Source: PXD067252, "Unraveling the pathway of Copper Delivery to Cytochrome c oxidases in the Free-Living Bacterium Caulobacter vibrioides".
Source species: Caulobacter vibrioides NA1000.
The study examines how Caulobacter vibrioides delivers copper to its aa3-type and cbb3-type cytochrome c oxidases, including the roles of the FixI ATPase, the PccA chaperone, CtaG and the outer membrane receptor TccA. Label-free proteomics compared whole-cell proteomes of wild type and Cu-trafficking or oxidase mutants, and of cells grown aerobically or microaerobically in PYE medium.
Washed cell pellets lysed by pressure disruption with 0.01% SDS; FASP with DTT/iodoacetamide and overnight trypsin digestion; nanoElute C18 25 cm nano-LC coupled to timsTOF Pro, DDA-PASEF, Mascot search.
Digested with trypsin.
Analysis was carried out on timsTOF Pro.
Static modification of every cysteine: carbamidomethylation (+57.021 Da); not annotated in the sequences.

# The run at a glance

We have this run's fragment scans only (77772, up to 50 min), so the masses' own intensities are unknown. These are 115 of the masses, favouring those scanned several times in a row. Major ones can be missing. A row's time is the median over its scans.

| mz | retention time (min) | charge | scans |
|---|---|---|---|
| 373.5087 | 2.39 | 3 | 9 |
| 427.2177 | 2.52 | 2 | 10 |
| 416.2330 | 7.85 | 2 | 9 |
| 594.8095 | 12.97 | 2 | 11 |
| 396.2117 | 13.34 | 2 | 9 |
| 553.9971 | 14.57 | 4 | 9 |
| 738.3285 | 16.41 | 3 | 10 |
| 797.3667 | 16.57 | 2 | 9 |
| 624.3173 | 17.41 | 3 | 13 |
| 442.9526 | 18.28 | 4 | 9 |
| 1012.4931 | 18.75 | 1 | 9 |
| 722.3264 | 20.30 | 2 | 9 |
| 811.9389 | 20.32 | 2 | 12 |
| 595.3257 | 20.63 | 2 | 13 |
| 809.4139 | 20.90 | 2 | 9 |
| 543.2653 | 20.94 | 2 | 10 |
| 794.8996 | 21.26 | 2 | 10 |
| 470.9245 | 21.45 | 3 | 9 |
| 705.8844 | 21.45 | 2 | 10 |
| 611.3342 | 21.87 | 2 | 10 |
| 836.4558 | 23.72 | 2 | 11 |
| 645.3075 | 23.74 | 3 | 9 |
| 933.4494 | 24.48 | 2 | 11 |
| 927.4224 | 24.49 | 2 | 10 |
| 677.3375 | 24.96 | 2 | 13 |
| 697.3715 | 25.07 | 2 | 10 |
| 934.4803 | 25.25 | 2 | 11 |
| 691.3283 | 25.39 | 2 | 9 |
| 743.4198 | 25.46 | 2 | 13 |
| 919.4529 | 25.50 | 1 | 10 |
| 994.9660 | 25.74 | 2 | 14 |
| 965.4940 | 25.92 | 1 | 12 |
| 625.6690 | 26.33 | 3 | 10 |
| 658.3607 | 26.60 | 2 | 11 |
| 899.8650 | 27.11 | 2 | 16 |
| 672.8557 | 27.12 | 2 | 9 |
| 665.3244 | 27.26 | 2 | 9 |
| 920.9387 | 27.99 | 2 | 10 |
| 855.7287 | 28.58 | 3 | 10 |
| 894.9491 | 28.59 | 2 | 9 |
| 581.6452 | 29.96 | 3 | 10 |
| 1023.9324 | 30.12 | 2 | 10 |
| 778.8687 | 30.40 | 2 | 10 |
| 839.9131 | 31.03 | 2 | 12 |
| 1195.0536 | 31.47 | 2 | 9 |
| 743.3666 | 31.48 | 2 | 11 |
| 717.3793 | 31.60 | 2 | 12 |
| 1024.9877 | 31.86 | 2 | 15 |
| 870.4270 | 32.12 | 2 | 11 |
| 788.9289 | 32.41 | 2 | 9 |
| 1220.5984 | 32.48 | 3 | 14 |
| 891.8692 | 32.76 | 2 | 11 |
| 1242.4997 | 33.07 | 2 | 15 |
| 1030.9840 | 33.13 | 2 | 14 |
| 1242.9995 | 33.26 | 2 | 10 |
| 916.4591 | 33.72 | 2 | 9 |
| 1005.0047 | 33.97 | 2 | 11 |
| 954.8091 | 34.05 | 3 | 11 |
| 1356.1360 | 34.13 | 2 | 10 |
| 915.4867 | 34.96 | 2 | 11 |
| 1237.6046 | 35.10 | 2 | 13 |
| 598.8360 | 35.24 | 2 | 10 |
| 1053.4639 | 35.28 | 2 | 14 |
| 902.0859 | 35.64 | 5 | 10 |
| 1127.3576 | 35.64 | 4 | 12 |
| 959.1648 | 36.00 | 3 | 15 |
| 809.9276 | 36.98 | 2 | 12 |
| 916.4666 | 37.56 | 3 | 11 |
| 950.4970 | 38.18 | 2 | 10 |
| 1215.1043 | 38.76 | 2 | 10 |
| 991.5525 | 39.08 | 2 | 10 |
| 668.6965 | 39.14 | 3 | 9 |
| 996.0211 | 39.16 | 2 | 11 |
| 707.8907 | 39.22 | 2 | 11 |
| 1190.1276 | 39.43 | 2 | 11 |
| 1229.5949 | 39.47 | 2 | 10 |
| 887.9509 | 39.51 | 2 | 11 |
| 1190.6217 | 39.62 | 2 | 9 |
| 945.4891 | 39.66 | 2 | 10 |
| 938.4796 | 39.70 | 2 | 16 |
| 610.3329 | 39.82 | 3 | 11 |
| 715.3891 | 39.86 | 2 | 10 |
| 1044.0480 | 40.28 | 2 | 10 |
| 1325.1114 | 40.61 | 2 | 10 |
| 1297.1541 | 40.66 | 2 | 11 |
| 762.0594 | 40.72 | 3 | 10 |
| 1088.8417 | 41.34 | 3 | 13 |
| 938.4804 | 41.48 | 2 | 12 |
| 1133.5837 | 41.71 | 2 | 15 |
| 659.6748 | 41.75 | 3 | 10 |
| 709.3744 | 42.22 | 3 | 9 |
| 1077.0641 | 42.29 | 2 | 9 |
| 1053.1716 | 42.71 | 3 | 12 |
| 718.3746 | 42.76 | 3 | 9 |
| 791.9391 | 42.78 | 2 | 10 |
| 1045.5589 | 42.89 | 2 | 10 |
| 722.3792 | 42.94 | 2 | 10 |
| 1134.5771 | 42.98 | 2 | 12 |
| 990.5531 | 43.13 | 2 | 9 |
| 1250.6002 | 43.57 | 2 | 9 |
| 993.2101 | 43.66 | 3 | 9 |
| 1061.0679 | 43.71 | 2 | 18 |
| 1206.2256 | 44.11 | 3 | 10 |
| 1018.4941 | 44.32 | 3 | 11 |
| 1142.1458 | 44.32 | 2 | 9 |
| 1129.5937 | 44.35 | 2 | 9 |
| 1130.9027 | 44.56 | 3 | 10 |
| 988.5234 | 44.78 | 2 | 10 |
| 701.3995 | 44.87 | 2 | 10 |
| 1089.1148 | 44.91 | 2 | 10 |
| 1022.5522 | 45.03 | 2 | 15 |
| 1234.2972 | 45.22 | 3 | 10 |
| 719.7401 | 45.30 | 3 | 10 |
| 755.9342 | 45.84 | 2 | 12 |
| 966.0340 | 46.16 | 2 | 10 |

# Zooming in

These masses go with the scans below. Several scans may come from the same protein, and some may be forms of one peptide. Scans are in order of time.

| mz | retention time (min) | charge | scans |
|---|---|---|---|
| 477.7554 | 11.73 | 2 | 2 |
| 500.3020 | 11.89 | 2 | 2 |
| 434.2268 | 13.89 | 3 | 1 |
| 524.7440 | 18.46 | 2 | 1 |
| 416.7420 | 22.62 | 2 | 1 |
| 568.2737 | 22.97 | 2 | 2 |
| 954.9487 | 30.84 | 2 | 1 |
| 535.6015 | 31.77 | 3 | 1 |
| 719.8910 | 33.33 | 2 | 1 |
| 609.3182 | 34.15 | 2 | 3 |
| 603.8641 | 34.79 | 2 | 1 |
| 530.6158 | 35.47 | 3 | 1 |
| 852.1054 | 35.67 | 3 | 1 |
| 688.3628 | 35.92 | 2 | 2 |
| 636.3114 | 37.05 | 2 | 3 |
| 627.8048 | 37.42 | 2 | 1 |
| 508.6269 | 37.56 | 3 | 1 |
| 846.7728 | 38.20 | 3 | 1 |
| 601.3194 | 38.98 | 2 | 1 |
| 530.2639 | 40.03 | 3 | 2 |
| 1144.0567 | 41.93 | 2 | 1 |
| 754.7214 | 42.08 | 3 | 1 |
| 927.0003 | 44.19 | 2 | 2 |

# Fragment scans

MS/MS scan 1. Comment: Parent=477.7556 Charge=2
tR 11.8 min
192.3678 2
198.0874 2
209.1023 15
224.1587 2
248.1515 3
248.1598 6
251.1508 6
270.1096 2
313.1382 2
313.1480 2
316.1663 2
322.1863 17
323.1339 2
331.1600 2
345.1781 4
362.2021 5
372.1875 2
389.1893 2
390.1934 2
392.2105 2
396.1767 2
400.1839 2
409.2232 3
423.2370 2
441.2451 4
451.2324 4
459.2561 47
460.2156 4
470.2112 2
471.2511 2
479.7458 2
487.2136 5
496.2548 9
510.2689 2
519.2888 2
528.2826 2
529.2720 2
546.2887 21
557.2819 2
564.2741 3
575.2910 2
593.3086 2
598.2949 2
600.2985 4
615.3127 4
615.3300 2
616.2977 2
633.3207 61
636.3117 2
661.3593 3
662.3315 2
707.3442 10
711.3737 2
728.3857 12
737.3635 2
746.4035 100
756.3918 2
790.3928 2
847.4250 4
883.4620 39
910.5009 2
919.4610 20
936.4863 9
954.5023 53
Assigned peaks:
m/z 746.4035: y7
m/z 633.3207: y6
m/z 954.5023: precursor
m/z 459.2561: y4
m/z 883.4620: y8
m/z 546.2887: y5
m/z 322.1863: b3
m/z 209.1023: b2
m/z 728.3857: y7-H2O
m/z 707.3442: b7
m/z 496.2548: b5
m/z 251.1508: internal HL
m/z 248.1598: y2
m/z 362.2021: y3
m/z 345.1781: y3-NH3
m/z 441.2451: y4-H2O
m/z 615.3127: y6-H2O
m/z 409.2232: b4
m/z 616.2977: y6-NH3
m/z 313.1480: internal PNT
m/z 575.2910: b6-H2O
m/z 593.3086: b6
m/z 528.2826: y5-H2O
m/z 400.1839: internal SPNT
m/z 790.3928: b8-H2O
Sequence: AHLSSPNTK (99%)

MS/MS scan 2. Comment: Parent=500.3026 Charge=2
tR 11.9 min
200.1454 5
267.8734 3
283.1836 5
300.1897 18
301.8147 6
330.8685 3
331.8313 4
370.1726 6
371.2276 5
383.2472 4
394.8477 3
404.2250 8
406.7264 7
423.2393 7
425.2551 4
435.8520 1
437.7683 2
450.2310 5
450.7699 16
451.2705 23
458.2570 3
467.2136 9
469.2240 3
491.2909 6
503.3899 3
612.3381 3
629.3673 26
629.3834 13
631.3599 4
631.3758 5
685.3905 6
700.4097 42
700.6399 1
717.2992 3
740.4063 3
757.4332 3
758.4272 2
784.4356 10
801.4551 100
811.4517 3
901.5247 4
Assigned peaks:
m/z 801.4551: y7
m/z 700.4097: y6
m/z 629.3673: y5
m/z 300.1897: b3
m/z 450.7699: y8(2+)
m/z 784.4356: y7-NH3
m/z 404.2250: y3
m/z 491.2909: precursor-H2O(2+)
m/z 371.2276: b4
m/z 612.3381: y5-NH3
Sequence: VVTAKPQTR (99%)

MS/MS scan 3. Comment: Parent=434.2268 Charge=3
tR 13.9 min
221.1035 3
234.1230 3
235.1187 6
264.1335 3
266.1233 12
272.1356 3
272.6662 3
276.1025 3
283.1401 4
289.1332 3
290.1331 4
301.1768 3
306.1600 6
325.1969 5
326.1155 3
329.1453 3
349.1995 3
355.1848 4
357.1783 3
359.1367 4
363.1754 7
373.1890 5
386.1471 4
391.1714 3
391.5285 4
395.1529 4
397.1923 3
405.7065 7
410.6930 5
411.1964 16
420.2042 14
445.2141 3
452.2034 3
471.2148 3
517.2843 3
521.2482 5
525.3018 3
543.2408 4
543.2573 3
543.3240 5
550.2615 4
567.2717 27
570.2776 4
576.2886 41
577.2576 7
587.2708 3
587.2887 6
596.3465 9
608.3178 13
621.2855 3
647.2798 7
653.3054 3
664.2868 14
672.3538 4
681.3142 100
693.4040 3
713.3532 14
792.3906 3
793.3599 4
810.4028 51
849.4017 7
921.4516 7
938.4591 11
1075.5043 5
Assigned peaks:
m/z 810.4028: y6
m/z 576.2886: y4
m/z 713.3532: y5
m/z 938.4591: y7
m/z 405.7065: y6(2+)
m/z 363.1754: internal PHQ
m/z 373.1890: y3-NH3
m/z 1075.5043: y8
m/z 391.5285: y9(3+)
m/z 397.1923: y6-NH3(2+)
m/z 452.2034: internal HWQ
m/z 792.3906: y6-H2O
m/z 357.1783: y5(2+)
Sequence: KPHQPHWQSR (99%)

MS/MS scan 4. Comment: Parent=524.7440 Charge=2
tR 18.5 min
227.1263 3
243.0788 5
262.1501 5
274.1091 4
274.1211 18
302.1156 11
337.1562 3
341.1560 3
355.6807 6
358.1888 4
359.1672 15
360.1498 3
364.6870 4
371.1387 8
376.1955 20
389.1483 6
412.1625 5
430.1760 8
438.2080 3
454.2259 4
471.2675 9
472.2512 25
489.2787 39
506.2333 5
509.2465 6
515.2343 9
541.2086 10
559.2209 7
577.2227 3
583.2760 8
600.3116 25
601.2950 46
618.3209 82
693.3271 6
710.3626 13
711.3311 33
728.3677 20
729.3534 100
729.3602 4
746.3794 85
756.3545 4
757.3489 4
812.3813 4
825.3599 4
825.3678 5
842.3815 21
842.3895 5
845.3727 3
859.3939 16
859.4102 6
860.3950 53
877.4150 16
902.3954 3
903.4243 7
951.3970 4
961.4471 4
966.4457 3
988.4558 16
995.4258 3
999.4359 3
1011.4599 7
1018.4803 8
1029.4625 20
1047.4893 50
Assigned peaks: none made
Sequence: unknown

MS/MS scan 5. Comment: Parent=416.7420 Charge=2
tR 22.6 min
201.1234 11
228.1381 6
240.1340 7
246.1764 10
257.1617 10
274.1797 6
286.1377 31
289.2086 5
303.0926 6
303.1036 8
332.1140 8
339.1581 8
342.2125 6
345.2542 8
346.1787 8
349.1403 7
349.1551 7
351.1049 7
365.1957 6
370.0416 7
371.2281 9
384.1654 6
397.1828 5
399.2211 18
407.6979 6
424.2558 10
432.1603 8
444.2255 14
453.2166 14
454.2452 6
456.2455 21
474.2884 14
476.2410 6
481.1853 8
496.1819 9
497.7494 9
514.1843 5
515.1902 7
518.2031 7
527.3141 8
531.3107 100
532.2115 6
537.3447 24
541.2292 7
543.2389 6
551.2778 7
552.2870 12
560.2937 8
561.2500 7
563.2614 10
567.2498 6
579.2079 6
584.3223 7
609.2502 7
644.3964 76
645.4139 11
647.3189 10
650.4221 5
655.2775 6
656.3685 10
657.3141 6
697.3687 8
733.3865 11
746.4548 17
Assigned peaks:
m/z 531.3107: y5
m/z 644.3964: y6
m/z 286.1377: internal GEV
m/z 399.2211: internal IGEV
m/z 474.2884: y4
m/z 246.1764: y2
m/z 345.2542: y3
m/z 274.1797: a3
Sequence: STIGEVVK (99%)

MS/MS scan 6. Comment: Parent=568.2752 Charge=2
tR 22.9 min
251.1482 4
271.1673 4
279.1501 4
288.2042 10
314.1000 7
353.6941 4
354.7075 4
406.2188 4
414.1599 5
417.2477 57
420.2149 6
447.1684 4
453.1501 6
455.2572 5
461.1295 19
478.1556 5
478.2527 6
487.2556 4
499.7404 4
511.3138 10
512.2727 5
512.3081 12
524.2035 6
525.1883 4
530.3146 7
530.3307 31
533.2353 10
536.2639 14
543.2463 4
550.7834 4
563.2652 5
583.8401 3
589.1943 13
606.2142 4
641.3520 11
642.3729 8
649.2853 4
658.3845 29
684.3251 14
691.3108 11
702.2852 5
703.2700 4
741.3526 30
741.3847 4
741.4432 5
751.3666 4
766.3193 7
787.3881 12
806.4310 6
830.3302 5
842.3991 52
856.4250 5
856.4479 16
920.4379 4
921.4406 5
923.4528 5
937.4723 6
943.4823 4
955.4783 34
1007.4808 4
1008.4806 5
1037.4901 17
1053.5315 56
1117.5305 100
Assigned peaks:
m/z 417.2477: y3
m/z 530.3307: y4
m/z 658.3845: y5
m/z 461.1295: b4-NH3
m/z 856.4479: y7-CH4SO
m/z 589.1943: b5-NH3
m/z 641.3520: y5-NH3
m/z 288.2042: y2
m/z 314.1000: b3-NH3
m/z 1008.4806: y8 13C
m/z 702.2852: b6-NH3
m/z 830.3302: b7-H2O
m/z 414.1599: b4-CH4SO
m/z 478.1556: b4
m/z 921.4406: y7 13C
m/z 943.4823: y8-CH4SO
m/z 1007.4808: y8
m/z 920.4379: y7
m/z 606.2142: b5
Sequence: QSDM[Oxidation]QIELR (99%)

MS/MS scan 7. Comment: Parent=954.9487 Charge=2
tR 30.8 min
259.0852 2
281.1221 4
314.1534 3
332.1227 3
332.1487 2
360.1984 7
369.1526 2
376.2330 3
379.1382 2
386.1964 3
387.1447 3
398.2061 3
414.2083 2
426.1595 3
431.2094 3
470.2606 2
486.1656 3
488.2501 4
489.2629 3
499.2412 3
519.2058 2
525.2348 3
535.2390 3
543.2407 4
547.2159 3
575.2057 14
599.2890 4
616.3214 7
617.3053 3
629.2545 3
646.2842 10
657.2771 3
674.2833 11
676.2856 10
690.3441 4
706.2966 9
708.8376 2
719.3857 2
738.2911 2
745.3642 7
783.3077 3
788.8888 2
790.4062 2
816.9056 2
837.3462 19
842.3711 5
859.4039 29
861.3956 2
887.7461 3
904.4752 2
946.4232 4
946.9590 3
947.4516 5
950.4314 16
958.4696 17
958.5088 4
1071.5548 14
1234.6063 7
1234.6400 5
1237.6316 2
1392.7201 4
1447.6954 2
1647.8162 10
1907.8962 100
Assigned peaks: none made
Sequence: none found
Part of the spectrum fits: MEAEGGVYLVNEQQNAR/2 at m/z 954.45, with y3 360.1984, b7 674.2833, y6 745.3642, b8 837.3462, y7 859.4039, b9 950.4314, y8 958.4696, y9 1071.5548, y15 1647.8162

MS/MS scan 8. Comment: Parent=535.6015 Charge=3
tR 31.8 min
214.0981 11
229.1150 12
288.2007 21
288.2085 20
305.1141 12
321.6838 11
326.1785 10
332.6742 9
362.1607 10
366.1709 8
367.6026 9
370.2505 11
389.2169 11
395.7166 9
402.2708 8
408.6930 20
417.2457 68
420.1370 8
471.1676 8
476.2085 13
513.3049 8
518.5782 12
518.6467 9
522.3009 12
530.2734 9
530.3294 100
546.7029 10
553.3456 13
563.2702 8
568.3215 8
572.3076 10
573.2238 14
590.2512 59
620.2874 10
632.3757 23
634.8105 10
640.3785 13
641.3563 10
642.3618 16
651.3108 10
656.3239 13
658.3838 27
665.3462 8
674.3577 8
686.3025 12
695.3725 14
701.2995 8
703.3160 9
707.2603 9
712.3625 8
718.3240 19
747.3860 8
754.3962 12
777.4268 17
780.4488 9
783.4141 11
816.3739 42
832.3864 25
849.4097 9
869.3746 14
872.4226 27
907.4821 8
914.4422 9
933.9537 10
Against scan 6, the neutral mass is about 469.25 Da heavier. The peaks in common include that scan's y2, y3, y4 and y5.
Assigned peaks:
m/z 530.3294: y4
m/z 417.2457: y3
m/z 816.3739: b7
m/z 658.3838: y5
m/z 288.2007: y2
m/z 408.6930: b7(2+)
m/z 640.3785: y5-H2O
m/z 641.3563: y5-NH3
m/z 513.3049: y4-NH3
Sequence: DELKQSDMQIELR (90%)

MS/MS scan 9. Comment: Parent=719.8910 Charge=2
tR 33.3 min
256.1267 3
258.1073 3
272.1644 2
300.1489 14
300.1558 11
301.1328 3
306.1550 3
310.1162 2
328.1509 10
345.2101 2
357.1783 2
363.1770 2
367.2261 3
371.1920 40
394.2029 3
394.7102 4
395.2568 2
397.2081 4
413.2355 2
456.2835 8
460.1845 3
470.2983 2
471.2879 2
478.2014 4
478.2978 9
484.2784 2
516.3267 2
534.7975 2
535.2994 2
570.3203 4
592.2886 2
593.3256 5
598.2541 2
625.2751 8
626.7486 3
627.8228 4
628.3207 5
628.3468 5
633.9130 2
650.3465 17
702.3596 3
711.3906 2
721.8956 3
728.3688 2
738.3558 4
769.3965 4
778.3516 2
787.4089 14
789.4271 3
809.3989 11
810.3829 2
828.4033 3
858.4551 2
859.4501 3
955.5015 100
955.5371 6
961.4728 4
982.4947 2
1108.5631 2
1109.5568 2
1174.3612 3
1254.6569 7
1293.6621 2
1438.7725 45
Assigned peaks:
m/z 955.5015: y9
m/z 1438.7725: precursor
m/z 371.1920: b4
m/z 650.3465: y6
m/z 787.4089: y7
m/z 300.1558: b3
m/z 478.2978: y4
m/z 456.2835: a5
m/z 625.2751: internal PAHGDF
m/z 1254.6569: y12
m/z 628.3207: y12(2+) 13C
m/z 593.3256: y5
m/z 961.4728: b10
m/z 570.3203: y11(2+)
m/z 769.3965: y7-H2O
m/z 478.2014: internal PAHGD
m/z 627.8228: y12(2+)
m/z 397.2081: internal DALP
m/z 306.1550: internal PAH
m/z 394.2029: y7(2+)
m/z 789.4271: b8
m/z 310.1162: internal HGD
m/z 363.1770: internal PAHG
m/z 1109.5568: b11 13C
m/z 272.1644: a3
m/z 858.4551: y8
m/z 484.2784: b5
m/z 1108.5631: b11
m/z 535.2994: y10(2+) 13C
m/z 534.7975: y10(2+)
Sequence: AIDALPAHGDFIAK (99%)

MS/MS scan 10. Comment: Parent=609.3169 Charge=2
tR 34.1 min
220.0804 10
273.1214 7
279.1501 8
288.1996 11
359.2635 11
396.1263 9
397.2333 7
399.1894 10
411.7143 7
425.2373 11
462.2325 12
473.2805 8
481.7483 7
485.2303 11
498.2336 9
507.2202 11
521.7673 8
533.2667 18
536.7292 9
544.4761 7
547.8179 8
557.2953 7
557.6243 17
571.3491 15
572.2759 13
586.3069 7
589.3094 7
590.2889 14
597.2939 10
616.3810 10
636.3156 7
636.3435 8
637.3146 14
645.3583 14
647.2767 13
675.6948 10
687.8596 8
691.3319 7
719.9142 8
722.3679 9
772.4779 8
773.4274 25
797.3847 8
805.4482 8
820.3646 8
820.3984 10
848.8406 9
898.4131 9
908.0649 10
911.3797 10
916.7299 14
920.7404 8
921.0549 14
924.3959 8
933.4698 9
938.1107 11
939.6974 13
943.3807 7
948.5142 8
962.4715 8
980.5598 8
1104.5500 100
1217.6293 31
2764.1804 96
Assigned peaks:
m/z 1104.5500: y10
m/z 1217.6293: precursor
m/z 773.4274: y7
m/z 571.3491: y5
m/z 359.2635: y3
Sequence: IPSM[Oxidation]AMPDLVK (90%)

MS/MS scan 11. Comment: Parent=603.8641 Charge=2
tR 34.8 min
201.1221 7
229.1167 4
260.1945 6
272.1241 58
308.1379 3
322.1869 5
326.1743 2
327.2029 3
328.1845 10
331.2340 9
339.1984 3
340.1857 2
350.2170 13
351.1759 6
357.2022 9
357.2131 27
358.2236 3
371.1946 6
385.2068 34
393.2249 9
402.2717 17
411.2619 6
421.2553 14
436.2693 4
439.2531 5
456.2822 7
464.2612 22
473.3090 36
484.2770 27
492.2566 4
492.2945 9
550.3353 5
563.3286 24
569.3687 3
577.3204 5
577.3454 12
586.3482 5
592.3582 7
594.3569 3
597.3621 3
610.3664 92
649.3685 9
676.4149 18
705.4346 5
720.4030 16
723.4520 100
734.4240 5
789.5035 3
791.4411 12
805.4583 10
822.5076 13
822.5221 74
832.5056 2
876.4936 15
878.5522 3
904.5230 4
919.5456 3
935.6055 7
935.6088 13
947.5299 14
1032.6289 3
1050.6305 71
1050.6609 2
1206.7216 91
Assigned peaks:
m/z 723.4520: y7
m/z 610.3664: y6
m/z 1206.7216: precursor
m/z 822.5221: y8
m/z 1050.6305: y10
m/z 272.1241: b3
m/z 473.3090: y5
m/z 385.2068: b4
m/z 357.2131: a4
m/z 484.2770: b5
m/z 402.2717: y4
m/z 876.4936: b9
m/z 947.5299: b10
m/z 421.2553: internal VIHA
m/z 350.2170: internal VIH
m/z 328.1845: internal VDI
m/z 805.4583: b8
m/z 331.2340: y3
m/z 393.2249: internal IHAA
m/z 456.2822: y5-NH3
m/z 201.1221: internal DI-CO
m/z 935.6055: y9
m/z 351.1759: internal HAAA
m/z 260.1945: y2
m/z 322.1869: internal IHA
m/z 734.4240: b7
m/z 229.1167: internal DI
m/z 1032.6289: y10-H2O
m/z 569.3687: a6
m/z 597.3621: b6
m/z 327.2029: internal AAAL
Sequence: GVDIVIHAAALK (99%)

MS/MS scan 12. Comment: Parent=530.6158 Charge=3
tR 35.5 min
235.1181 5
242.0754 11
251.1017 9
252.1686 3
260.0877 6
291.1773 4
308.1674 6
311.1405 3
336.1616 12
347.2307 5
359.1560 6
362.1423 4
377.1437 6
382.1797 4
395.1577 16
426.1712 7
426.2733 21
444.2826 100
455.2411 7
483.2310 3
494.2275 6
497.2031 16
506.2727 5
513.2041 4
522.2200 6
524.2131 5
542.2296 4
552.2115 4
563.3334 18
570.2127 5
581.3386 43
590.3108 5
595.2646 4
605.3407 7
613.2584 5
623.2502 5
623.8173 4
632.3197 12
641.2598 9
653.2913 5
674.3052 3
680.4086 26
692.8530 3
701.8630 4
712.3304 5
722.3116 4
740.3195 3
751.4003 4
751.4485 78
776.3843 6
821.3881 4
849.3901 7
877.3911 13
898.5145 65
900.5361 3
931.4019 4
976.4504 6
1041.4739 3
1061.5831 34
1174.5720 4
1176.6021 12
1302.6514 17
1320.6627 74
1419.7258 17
Assigned peaks:
m/z 444.2826: y4
m/z 751.4485: y7
m/z 1320.6627: y12
m/z 898.5145: y8
m/z 581.3386: y5
m/z 1061.5831: y9
m/z 680.4086: y6
m/z 426.2733: y4-H2O
m/z 563.3334: y5-H2O
m/z 1419.7258: y13
m/z 1302.6514: y12-H2O
m/z 497.2031: internal DYFA
m/z 632.3197: y11(2+)
m/z 1176.6021: y10
m/z 242.0754: internal GSD-H2O
m/z 455.2411: internal FAVH
m/z 359.1560: internal VGSD
m/z 260.0877: internal GSD
m/z 347.2307: y3
m/z 235.1181: internal HP
m/z 382.1797: internal YFA
m/z 701.8630: y13-NH3(2+)
m/z 623.8173: y11-NH3(2+)
m/z 821.3881: b8-H2O
m/z 291.1773: y5(2+)
m/z 674.3052: b7-H2O
m/z 311.1405: internal YF
m/z 252.1686: b3-H2O
Sequence: GLVGSDYFAVHPTVK (99%)

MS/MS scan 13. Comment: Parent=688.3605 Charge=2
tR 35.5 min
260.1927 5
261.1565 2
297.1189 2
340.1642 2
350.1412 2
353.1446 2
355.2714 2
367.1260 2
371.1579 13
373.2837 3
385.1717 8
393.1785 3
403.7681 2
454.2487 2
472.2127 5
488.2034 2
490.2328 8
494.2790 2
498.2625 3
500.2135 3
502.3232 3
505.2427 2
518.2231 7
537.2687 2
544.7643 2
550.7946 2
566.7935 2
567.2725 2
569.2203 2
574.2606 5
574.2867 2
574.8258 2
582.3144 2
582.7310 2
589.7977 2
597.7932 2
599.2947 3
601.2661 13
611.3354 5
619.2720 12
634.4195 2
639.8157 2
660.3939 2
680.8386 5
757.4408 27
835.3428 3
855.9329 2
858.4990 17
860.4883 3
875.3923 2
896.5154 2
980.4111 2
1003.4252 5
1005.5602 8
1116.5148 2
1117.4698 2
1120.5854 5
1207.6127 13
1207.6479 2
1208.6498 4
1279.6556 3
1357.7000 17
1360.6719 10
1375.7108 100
Assigned peaks:
m/z 1375.7108: precursor
m/z 757.4408: y7
m/z 858.4990: y8
m/z 1207.6127: y11
m/z 371.1579: b4
m/z 601.2661: b6-H2O
m/z 619.2720: b6
m/z 385.1717: internal PSAE
m/z 1005.5602: y9
m/z 518.2231: b5
m/z 1003.4252: b10
m/z 1120.5854: y10
m/z 260.1927: y2
m/z 611.3354: internal PSAEII
m/z 502.3232: y4
m/z 500.2135: b5-H2O
m/z 373.2837: y3
m/z 353.1446: b4-H2O
m/z 355.2714: y3-H2O
m/z 660.3939: y6
m/z 1116.5148: b11
m/z 494.2790: y9-H2O(2+)
Sequence: PASDFTPSAEIIK (99%)

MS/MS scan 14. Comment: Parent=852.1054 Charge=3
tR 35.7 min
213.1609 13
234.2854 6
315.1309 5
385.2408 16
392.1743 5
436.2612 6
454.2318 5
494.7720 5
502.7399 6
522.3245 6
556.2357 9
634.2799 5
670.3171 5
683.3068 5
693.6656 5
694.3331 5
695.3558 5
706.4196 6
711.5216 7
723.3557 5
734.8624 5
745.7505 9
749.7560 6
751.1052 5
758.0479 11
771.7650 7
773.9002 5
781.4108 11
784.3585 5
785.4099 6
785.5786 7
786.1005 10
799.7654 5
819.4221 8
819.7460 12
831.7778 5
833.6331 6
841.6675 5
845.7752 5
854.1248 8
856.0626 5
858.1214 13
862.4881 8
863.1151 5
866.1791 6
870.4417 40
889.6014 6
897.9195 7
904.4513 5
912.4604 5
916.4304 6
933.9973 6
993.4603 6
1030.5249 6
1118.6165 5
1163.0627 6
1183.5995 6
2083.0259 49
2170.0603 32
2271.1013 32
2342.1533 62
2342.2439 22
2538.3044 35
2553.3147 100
Assigned peaks:
m/z 2342.1533: y22
m/z 2083.0259: y19
m/z 2170.0603: y20
m/z 2271.1013: y21
m/z 385.2408: b4
m/z 213.1609: b2
m/z 819.4221: y15(2+)
m/z 1030.5249: b10
m/z 1163.0627: y22-NH3(2+)
m/z 454.2318: internal EPQV
Sequence: VLATSGCDLLTVHAEPQVM[Oxidation]QAAVK (90%)

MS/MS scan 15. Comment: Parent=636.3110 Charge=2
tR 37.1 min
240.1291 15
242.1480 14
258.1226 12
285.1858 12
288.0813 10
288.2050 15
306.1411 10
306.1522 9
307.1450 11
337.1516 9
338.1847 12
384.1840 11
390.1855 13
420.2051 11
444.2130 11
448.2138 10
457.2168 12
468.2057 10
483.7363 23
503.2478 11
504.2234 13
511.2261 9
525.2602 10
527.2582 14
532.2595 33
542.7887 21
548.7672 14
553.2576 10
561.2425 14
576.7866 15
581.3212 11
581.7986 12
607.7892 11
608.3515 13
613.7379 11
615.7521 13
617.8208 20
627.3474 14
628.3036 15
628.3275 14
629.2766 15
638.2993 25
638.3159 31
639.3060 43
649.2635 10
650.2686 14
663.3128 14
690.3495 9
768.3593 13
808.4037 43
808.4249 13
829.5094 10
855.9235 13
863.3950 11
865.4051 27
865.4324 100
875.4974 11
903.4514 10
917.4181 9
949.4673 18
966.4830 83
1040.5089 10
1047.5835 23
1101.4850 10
Assigned peaks:
m/z 865.4324: y7
m/z 966.4830: y8
m/z 808.4037: y6
m/z 638.2993: y4
m/z 483.7363: y8(2+)
m/z 949.4673: y8-NH3
m/z 576.7866: y10-H2O(2+)
m/z 548.7672: y9-NH3(2+)
m/z 338.1847: y2
m/z 306.1411: b3
m/z 917.4181: b9-NH3
Sequence: TGFTGGINWYR (99%)

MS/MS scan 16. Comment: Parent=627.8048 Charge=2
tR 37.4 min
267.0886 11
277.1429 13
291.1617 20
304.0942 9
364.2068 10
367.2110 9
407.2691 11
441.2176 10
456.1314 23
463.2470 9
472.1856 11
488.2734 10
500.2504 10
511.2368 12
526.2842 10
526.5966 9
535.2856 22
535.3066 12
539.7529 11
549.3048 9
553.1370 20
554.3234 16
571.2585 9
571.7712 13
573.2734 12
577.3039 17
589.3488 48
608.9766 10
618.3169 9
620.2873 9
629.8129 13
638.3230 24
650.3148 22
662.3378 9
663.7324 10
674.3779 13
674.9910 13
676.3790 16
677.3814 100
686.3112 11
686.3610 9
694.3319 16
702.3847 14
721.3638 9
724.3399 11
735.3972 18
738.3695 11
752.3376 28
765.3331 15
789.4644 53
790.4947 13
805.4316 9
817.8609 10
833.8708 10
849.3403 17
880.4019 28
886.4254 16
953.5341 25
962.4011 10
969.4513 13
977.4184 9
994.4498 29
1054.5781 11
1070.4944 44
Assigned peaks:
m/z 994.4498: y8
m/z 752.3376: y6
m/z 880.4019: y7
m/z 407.2691: y3
m/z 977.4184: y8-NH3
m/z 571.2585: y9(2+)
m/z 620.2873: y5-NH3
Sequence: LFNQDDDLFK (90%)

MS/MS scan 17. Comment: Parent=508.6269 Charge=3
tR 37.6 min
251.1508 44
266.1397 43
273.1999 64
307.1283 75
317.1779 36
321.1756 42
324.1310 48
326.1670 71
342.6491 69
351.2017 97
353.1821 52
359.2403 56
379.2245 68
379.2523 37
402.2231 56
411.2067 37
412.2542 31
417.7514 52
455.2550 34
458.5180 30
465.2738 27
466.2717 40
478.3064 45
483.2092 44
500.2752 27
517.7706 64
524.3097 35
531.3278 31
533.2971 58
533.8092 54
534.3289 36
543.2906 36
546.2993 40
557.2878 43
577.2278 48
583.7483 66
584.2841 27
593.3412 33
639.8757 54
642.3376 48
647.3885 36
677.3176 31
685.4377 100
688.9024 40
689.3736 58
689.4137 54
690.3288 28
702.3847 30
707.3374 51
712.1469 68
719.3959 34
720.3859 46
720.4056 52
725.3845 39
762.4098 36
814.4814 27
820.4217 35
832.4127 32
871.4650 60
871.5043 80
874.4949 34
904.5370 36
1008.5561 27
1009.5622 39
Assigned peaks:
m/z 685.4377: y7
m/z 871.5043: y9
m/z 533.2971: y11(2+)
m/z 359.2403: y3
m/z 688.9024: y14(2+)
m/z 814.4814: y8
m/z 1008.5561: y10
Sequence: FVVLGHGEGGLVALR (90%)

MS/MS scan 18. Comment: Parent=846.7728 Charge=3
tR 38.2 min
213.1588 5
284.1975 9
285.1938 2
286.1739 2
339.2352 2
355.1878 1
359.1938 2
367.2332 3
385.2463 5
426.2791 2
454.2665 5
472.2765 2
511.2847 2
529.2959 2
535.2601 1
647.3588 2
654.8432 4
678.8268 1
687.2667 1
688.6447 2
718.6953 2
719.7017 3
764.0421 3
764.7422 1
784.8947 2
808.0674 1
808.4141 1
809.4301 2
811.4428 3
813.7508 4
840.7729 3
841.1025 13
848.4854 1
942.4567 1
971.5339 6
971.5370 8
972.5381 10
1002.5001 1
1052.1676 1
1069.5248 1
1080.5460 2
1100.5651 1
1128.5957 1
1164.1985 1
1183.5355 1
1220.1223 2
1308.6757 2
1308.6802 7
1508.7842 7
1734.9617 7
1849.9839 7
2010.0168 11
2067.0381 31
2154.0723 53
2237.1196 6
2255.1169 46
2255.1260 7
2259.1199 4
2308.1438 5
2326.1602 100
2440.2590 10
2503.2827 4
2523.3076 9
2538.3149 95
Against scan 14, the neutral mass is about 16.00 Da lighter. Recurring here: scan 14's b2 and b4. Shifted by that mass: scan 14's y19 to 2067.0381, y20 to 2154.0723, y21 to 2255.1169, y22 to 2326.1602.
Assigned peaks:
m/z 2326.1602: y22
m/z 2538.3149: precursor
m/z 2154.0723: y20
m/z 2255.1169: y21
m/z 2067.0381: y19
m/z 841.1025: precursor-NH3(3+)
m/z 2010.0168: y18
m/z 284.1975: b3
m/z 1508.7842: y14
m/z 1849.9839: y17
m/z 1734.9617: y16
m/z 2237.1196: y21-H2O
m/z 971.5339: y9
m/z 213.1588: b2
m/z 385.2463: b4
m/z 454.2665: b5-H2O
m/z 2308.1438: y22-H2O
m/z 654.8432: y12(2+)
m/z 813.7508: y23(3+)
m/z 367.2332: b4-H2O
m/z 840.7729: precursor-H2O(3+)
m/z 811.4428: y15(2+)
m/z 286.1739: internal LAT
m/z 472.2765: b5
m/z 529.2959: b6
m/z 647.3588: y6
m/z 1308.6757: y12
m/z 1220.1223: y23(2+)
m/z 511.2847: b6-H2O
Sequence: VLATSGCDLLTVHAEPQVMQAAVK (99%)

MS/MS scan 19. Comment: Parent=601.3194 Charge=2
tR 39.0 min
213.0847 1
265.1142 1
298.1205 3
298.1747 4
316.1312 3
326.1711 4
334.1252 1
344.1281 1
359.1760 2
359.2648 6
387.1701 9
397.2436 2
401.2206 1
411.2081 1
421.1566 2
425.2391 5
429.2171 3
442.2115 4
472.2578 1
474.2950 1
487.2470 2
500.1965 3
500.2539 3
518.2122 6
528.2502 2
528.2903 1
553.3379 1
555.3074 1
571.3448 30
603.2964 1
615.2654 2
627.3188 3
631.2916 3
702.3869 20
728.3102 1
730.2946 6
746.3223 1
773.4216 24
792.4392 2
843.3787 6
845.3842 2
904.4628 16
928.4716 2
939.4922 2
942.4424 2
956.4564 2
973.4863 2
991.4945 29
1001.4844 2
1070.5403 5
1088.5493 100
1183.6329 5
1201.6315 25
Compared with scan 10, the neutral mass is about 16.00 Da lighter. The peaks in common include scan 10's y3, y5 and y7. Shifted by that mass: scan 10's y10 to 1088.5493.
Assigned peaks:
m/z 1088.5493: y10
m/z 571.3448: y5
m/z 991.4945: y9
m/z 1201.6315: precursor
m/z 773.4216: y7
m/z 702.3869: y6
m/z 904.4628: y8
m/z 387.1701: internal PSMA
m/z 843.3787: b8
m/z 518.2122: internal PSMAM
m/z 359.2648: y3
m/z 425.2391: internal PDLV
m/z 1070.5403: y10-H2O
m/z 298.1747: b3
m/z 326.1711: internal PDL
m/z 429.2171: b4
m/z 631.2916: b6
m/z 316.1312: internal PSM
m/z 298.1205: internal PSM-H2O
m/z 500.2539: b5
m/z 956.4564: b9
m/z 487.2470: y9-H2O(2+)
m/z 615.2654: internal PSMAMP
m/z 421.1566: internal SMAM
m/z 973.4863: y9-H2O
m/z 474.2950: y4
m/z 553.3379: y5-H2O
m/z 411.2081: b4-H2O
m/z 401.2206: a4
m/z 344.1281: internal MPD
m/z 472.2578: a5
m/z 334.1252: internal MAM
m/z 213.0847: internal PD
m/z 603.2964: a6
Sequence: IPSMAMPDLVK (99%)

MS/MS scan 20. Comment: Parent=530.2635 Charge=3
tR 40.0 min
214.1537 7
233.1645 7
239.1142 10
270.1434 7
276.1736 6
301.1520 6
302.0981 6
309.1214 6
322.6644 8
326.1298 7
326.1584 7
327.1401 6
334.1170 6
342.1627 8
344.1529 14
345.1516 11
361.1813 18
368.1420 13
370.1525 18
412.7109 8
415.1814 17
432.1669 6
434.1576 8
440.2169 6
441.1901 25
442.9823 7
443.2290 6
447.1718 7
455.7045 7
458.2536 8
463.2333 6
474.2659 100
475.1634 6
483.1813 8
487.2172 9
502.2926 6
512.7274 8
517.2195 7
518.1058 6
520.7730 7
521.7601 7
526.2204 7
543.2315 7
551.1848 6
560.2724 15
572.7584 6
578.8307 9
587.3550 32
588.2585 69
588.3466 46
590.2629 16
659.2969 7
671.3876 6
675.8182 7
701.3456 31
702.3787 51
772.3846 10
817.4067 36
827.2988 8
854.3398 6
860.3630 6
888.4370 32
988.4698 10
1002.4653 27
Assigned peaks:
m/z 474.2659: y4
m/z 588.2585: b5
m/z 702.3787: y6
m/z 817.4067: y7
m/z 888.4370: y8
m/z 587.3550: y5
m/z 701.3456: b6
m/z 441.1901: b4
m/z 361.1813: y3
m/z 370.1525: b3
m/z 415.1814: internal LADD
m/z 344.1529: y3-NH3
m/z 239.1142: b2
m/z 772.3846: b7
m/z 342.1627: a3
m/z 302.0981: internal ADD
m/z 463.2333: internal MAFL
Sequence: THMAFLADDLLEGR (99%)

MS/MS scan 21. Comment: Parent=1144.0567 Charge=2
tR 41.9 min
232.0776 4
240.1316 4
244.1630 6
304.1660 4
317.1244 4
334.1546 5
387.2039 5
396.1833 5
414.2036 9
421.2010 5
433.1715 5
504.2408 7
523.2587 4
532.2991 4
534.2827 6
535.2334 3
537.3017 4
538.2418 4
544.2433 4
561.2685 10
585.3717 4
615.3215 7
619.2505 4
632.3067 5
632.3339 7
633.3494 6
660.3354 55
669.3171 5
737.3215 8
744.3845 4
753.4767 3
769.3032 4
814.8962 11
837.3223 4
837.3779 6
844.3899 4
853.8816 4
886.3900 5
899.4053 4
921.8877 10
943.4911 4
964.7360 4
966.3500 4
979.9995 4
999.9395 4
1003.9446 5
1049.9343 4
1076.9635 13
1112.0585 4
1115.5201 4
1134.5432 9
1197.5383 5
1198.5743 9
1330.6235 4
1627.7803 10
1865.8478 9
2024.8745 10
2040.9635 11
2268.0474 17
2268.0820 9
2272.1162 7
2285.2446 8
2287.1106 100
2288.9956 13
Assigned peaks:
m/z 2287.1106: precursor
m/z 660.3354: b6
m/z 2040.9635: y19
m/z 1627.7803: y15
m/z 561.2685: b5
m/z 504.2408: b4
m/z 1197.5383: y11
m/z 632.3067: y6
m/z 544.2433: b5-NH3
m/z 943.4911: b9
m/z 1112.0585: precursor-CH4SO(2+)
Sequence: FVEQGVPSVFLM[Oxidation]TGFQNGGEK (90%)

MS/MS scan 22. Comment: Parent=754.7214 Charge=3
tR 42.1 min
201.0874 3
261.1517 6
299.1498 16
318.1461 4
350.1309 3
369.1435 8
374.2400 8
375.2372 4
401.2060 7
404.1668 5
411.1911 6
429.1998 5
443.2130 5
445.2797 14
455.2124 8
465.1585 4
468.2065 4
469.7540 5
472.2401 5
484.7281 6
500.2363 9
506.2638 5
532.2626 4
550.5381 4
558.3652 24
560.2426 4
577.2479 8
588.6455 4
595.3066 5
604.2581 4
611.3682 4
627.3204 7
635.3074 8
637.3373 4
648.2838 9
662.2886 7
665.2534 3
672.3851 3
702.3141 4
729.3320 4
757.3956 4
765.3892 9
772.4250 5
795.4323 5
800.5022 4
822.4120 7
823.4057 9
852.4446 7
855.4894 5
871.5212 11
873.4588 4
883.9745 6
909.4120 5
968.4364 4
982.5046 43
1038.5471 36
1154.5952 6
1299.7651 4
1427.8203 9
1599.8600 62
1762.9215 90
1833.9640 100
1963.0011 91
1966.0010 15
Assigned peaks:
m/z 1833.9640: y17
m/z 1963.0011: y18
m/z 1762.9215: y16
m/z 1599.8600: y15
m/z 1038.5471: y19(2+)
m/z 558.3652: y5
m/z 445.2797: y4
m/z 871.5212: y8
m/z 1427.8203: y13
m/z 500.2363: b5
m/z 374.2400: y3
m/z 401.2060: a4
m/z 411.1911: b4-H2O
m/z 261.1517: y2
m/z 472.2401: a5
m/z 429.1998: b4
m/z 443.2130: internal ELEA
m/z 702.3141: b7-H2O
m/z 873.4588: y16-NH3(2+)
m/z 201.0874: internal EA
Sequence: GELEAYGDELADKAEILALNK (99%)

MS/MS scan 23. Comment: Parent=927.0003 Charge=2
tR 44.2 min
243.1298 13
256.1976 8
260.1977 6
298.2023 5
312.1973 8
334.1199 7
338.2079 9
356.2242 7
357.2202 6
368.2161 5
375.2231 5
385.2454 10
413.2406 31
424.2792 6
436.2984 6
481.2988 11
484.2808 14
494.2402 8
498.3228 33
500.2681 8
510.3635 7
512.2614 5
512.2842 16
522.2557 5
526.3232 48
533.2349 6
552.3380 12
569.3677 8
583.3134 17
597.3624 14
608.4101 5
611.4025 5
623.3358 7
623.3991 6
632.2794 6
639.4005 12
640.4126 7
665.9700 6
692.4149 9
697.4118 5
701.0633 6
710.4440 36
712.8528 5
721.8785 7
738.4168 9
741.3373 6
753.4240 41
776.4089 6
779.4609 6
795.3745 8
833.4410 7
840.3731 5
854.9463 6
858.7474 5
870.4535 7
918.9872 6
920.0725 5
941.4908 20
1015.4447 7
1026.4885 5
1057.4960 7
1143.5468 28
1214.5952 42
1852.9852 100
Assigned peaks:
m/z 1852.9852: precursor
m/z 526.3232: b5
m/z 1214.5952: y12
m/z 753.4240: y7
m/z 710.4440: b7
m/z 413.2406: b4
m/z 1143.5468: y11
m/z 941.4908: y9
m/z 583.3134: y5
m/z 512.2842: y4
m/z 639.4005: b6
m/z 385.2454: a4
m/z 256.1976: a3
m/z 870.4535: y17(2+)
m/z 833.4410: y16-NH3(2+)
m/z 260.1977: y2
m/z 357.2202: y3-H2O
m/z 776.4089: y15-H2O(2+)
m/z 779.4609: b8-H2O
m/z 375.2231: y3
Sequence: IGLELLASDGMGLAHDLK (99%)

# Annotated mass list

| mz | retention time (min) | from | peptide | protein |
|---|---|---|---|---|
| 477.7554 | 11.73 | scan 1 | AHLSSPNTK | Aminopeptidase (A0A0H3CBT6) |
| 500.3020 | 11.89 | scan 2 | VVTAKPQTR | Lysophospholipase L2 (A0A0H3C897) |
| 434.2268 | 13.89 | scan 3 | KPHQPHWQSR | Biofilm formation and stress response factor BsmA (A0A0H3CAW2) |
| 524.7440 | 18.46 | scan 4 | unassigned | - |
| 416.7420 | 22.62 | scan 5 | STIGEVVK | Aminopeptidase (A0A0H3CBT6) |
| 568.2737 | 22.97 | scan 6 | QSDM[Oxidation]QIELR | UDP-N-acetylglucosamine 4,6-dehydratase (A0A0H3C4S3) |
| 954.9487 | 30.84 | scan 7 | unassigned | - |
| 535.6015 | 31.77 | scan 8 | DELKQSDMQIELR | UDP-N-acetylglucosamine 4,6-dehydratase (A0A0H3C4S3) |
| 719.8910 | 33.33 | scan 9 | AIDALPAHGDFIAK | Tryptophan halogenase superfamily protein (A0A0H3C9M7) |
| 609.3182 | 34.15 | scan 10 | IPSM[Oxidation]AMPDLVK | UDP-N-acetylglucosamine 4,6-dehydratase (A0A0H3C4S3) |
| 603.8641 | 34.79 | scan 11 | GVDIVIHAAALK | UDP-N-acetylglucosamine 4,6-dehydratase (A0A0H3C4S3) |
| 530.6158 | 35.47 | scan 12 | GLVGSDYFAVHPTVK | Aminopeptidase (A0A0H3CBT6) |
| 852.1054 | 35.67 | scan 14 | VLATSGCDLLTVHAEPQVM[Oxidation]QAAVK | pyrF |
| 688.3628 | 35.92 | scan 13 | PASDFTPSAEIIK | Aminopeptidase (A0A0H3CBT6) |
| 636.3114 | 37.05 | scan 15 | TGFTGGINWYR | Epoxide hydrolase (A0A0H3C661) |
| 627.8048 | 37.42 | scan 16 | LFNQDDDLFK | Tryptophan halogenase superfamily protein (A0A0H3C9M7) |
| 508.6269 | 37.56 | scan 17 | FVVLGHGEGGLVALR | Lysophospholipase L2 (A0A0H3C897) |
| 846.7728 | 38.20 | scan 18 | VLATSGCDLLTVHAEPQVMQAAVK | pyrF |
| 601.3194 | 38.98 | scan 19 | IPSMAMPDLVK | UDP-N-acetylglucosamine 4,6-dehydratase (A0A0H3C4S3) |
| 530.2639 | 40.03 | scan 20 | THMAFLADDLLEGR | Aminopeptidase (A0A0H3CBT6) |
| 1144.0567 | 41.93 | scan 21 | FVEQGVPSVFLM[Oxidation]TGFQNGGEK | Aminopeptidase (A0A0H3CBT6) |
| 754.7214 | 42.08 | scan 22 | GELEAYGDELADKAEILALNK | cgtA |
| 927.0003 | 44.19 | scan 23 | IGLELLASDGMGLAHDLK | pyrF |

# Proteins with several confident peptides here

- Scans 1, 5, 12, 13, 20 and 21: 6 peptides of Aminopeptidase (CCNA_02933, A0A0H3CBT6). These scans cover residues 45-71, 198-206, 402-416, 446-453 and 482-502 of its 571 residues.
- Scans 2 and 17: 2 peptides of Lysophospholipase L2 (CCNA_01808, A0A0H3C897). These scans cover residues 153-167 and 293-301 of its 358 residues.
- Scans 6, 8, 10, 11 and 19: 4 peptides of UDP-N-acetylglucosamine 4,6-dehydratase (CCNA_00233, A0A0H3C4S3). These scans cover residues 48-60, 90-101 and 244-254 of its 345 residues.
- Scans 9 and 16: 2 peptides of Tryptophan halogenase superfamily protein (CCNA_02371, A0A0H3C9M7). These scans cover residues 429-438 and 482-495 of its 504 residues.
- Scans 14, 18 and 23: 2 peptides of Orotidine 5'-phosphate decarboxylase (pyrF, B8GXJ5). These scans cover residues 35-52 and 77-100 of its 233 residues.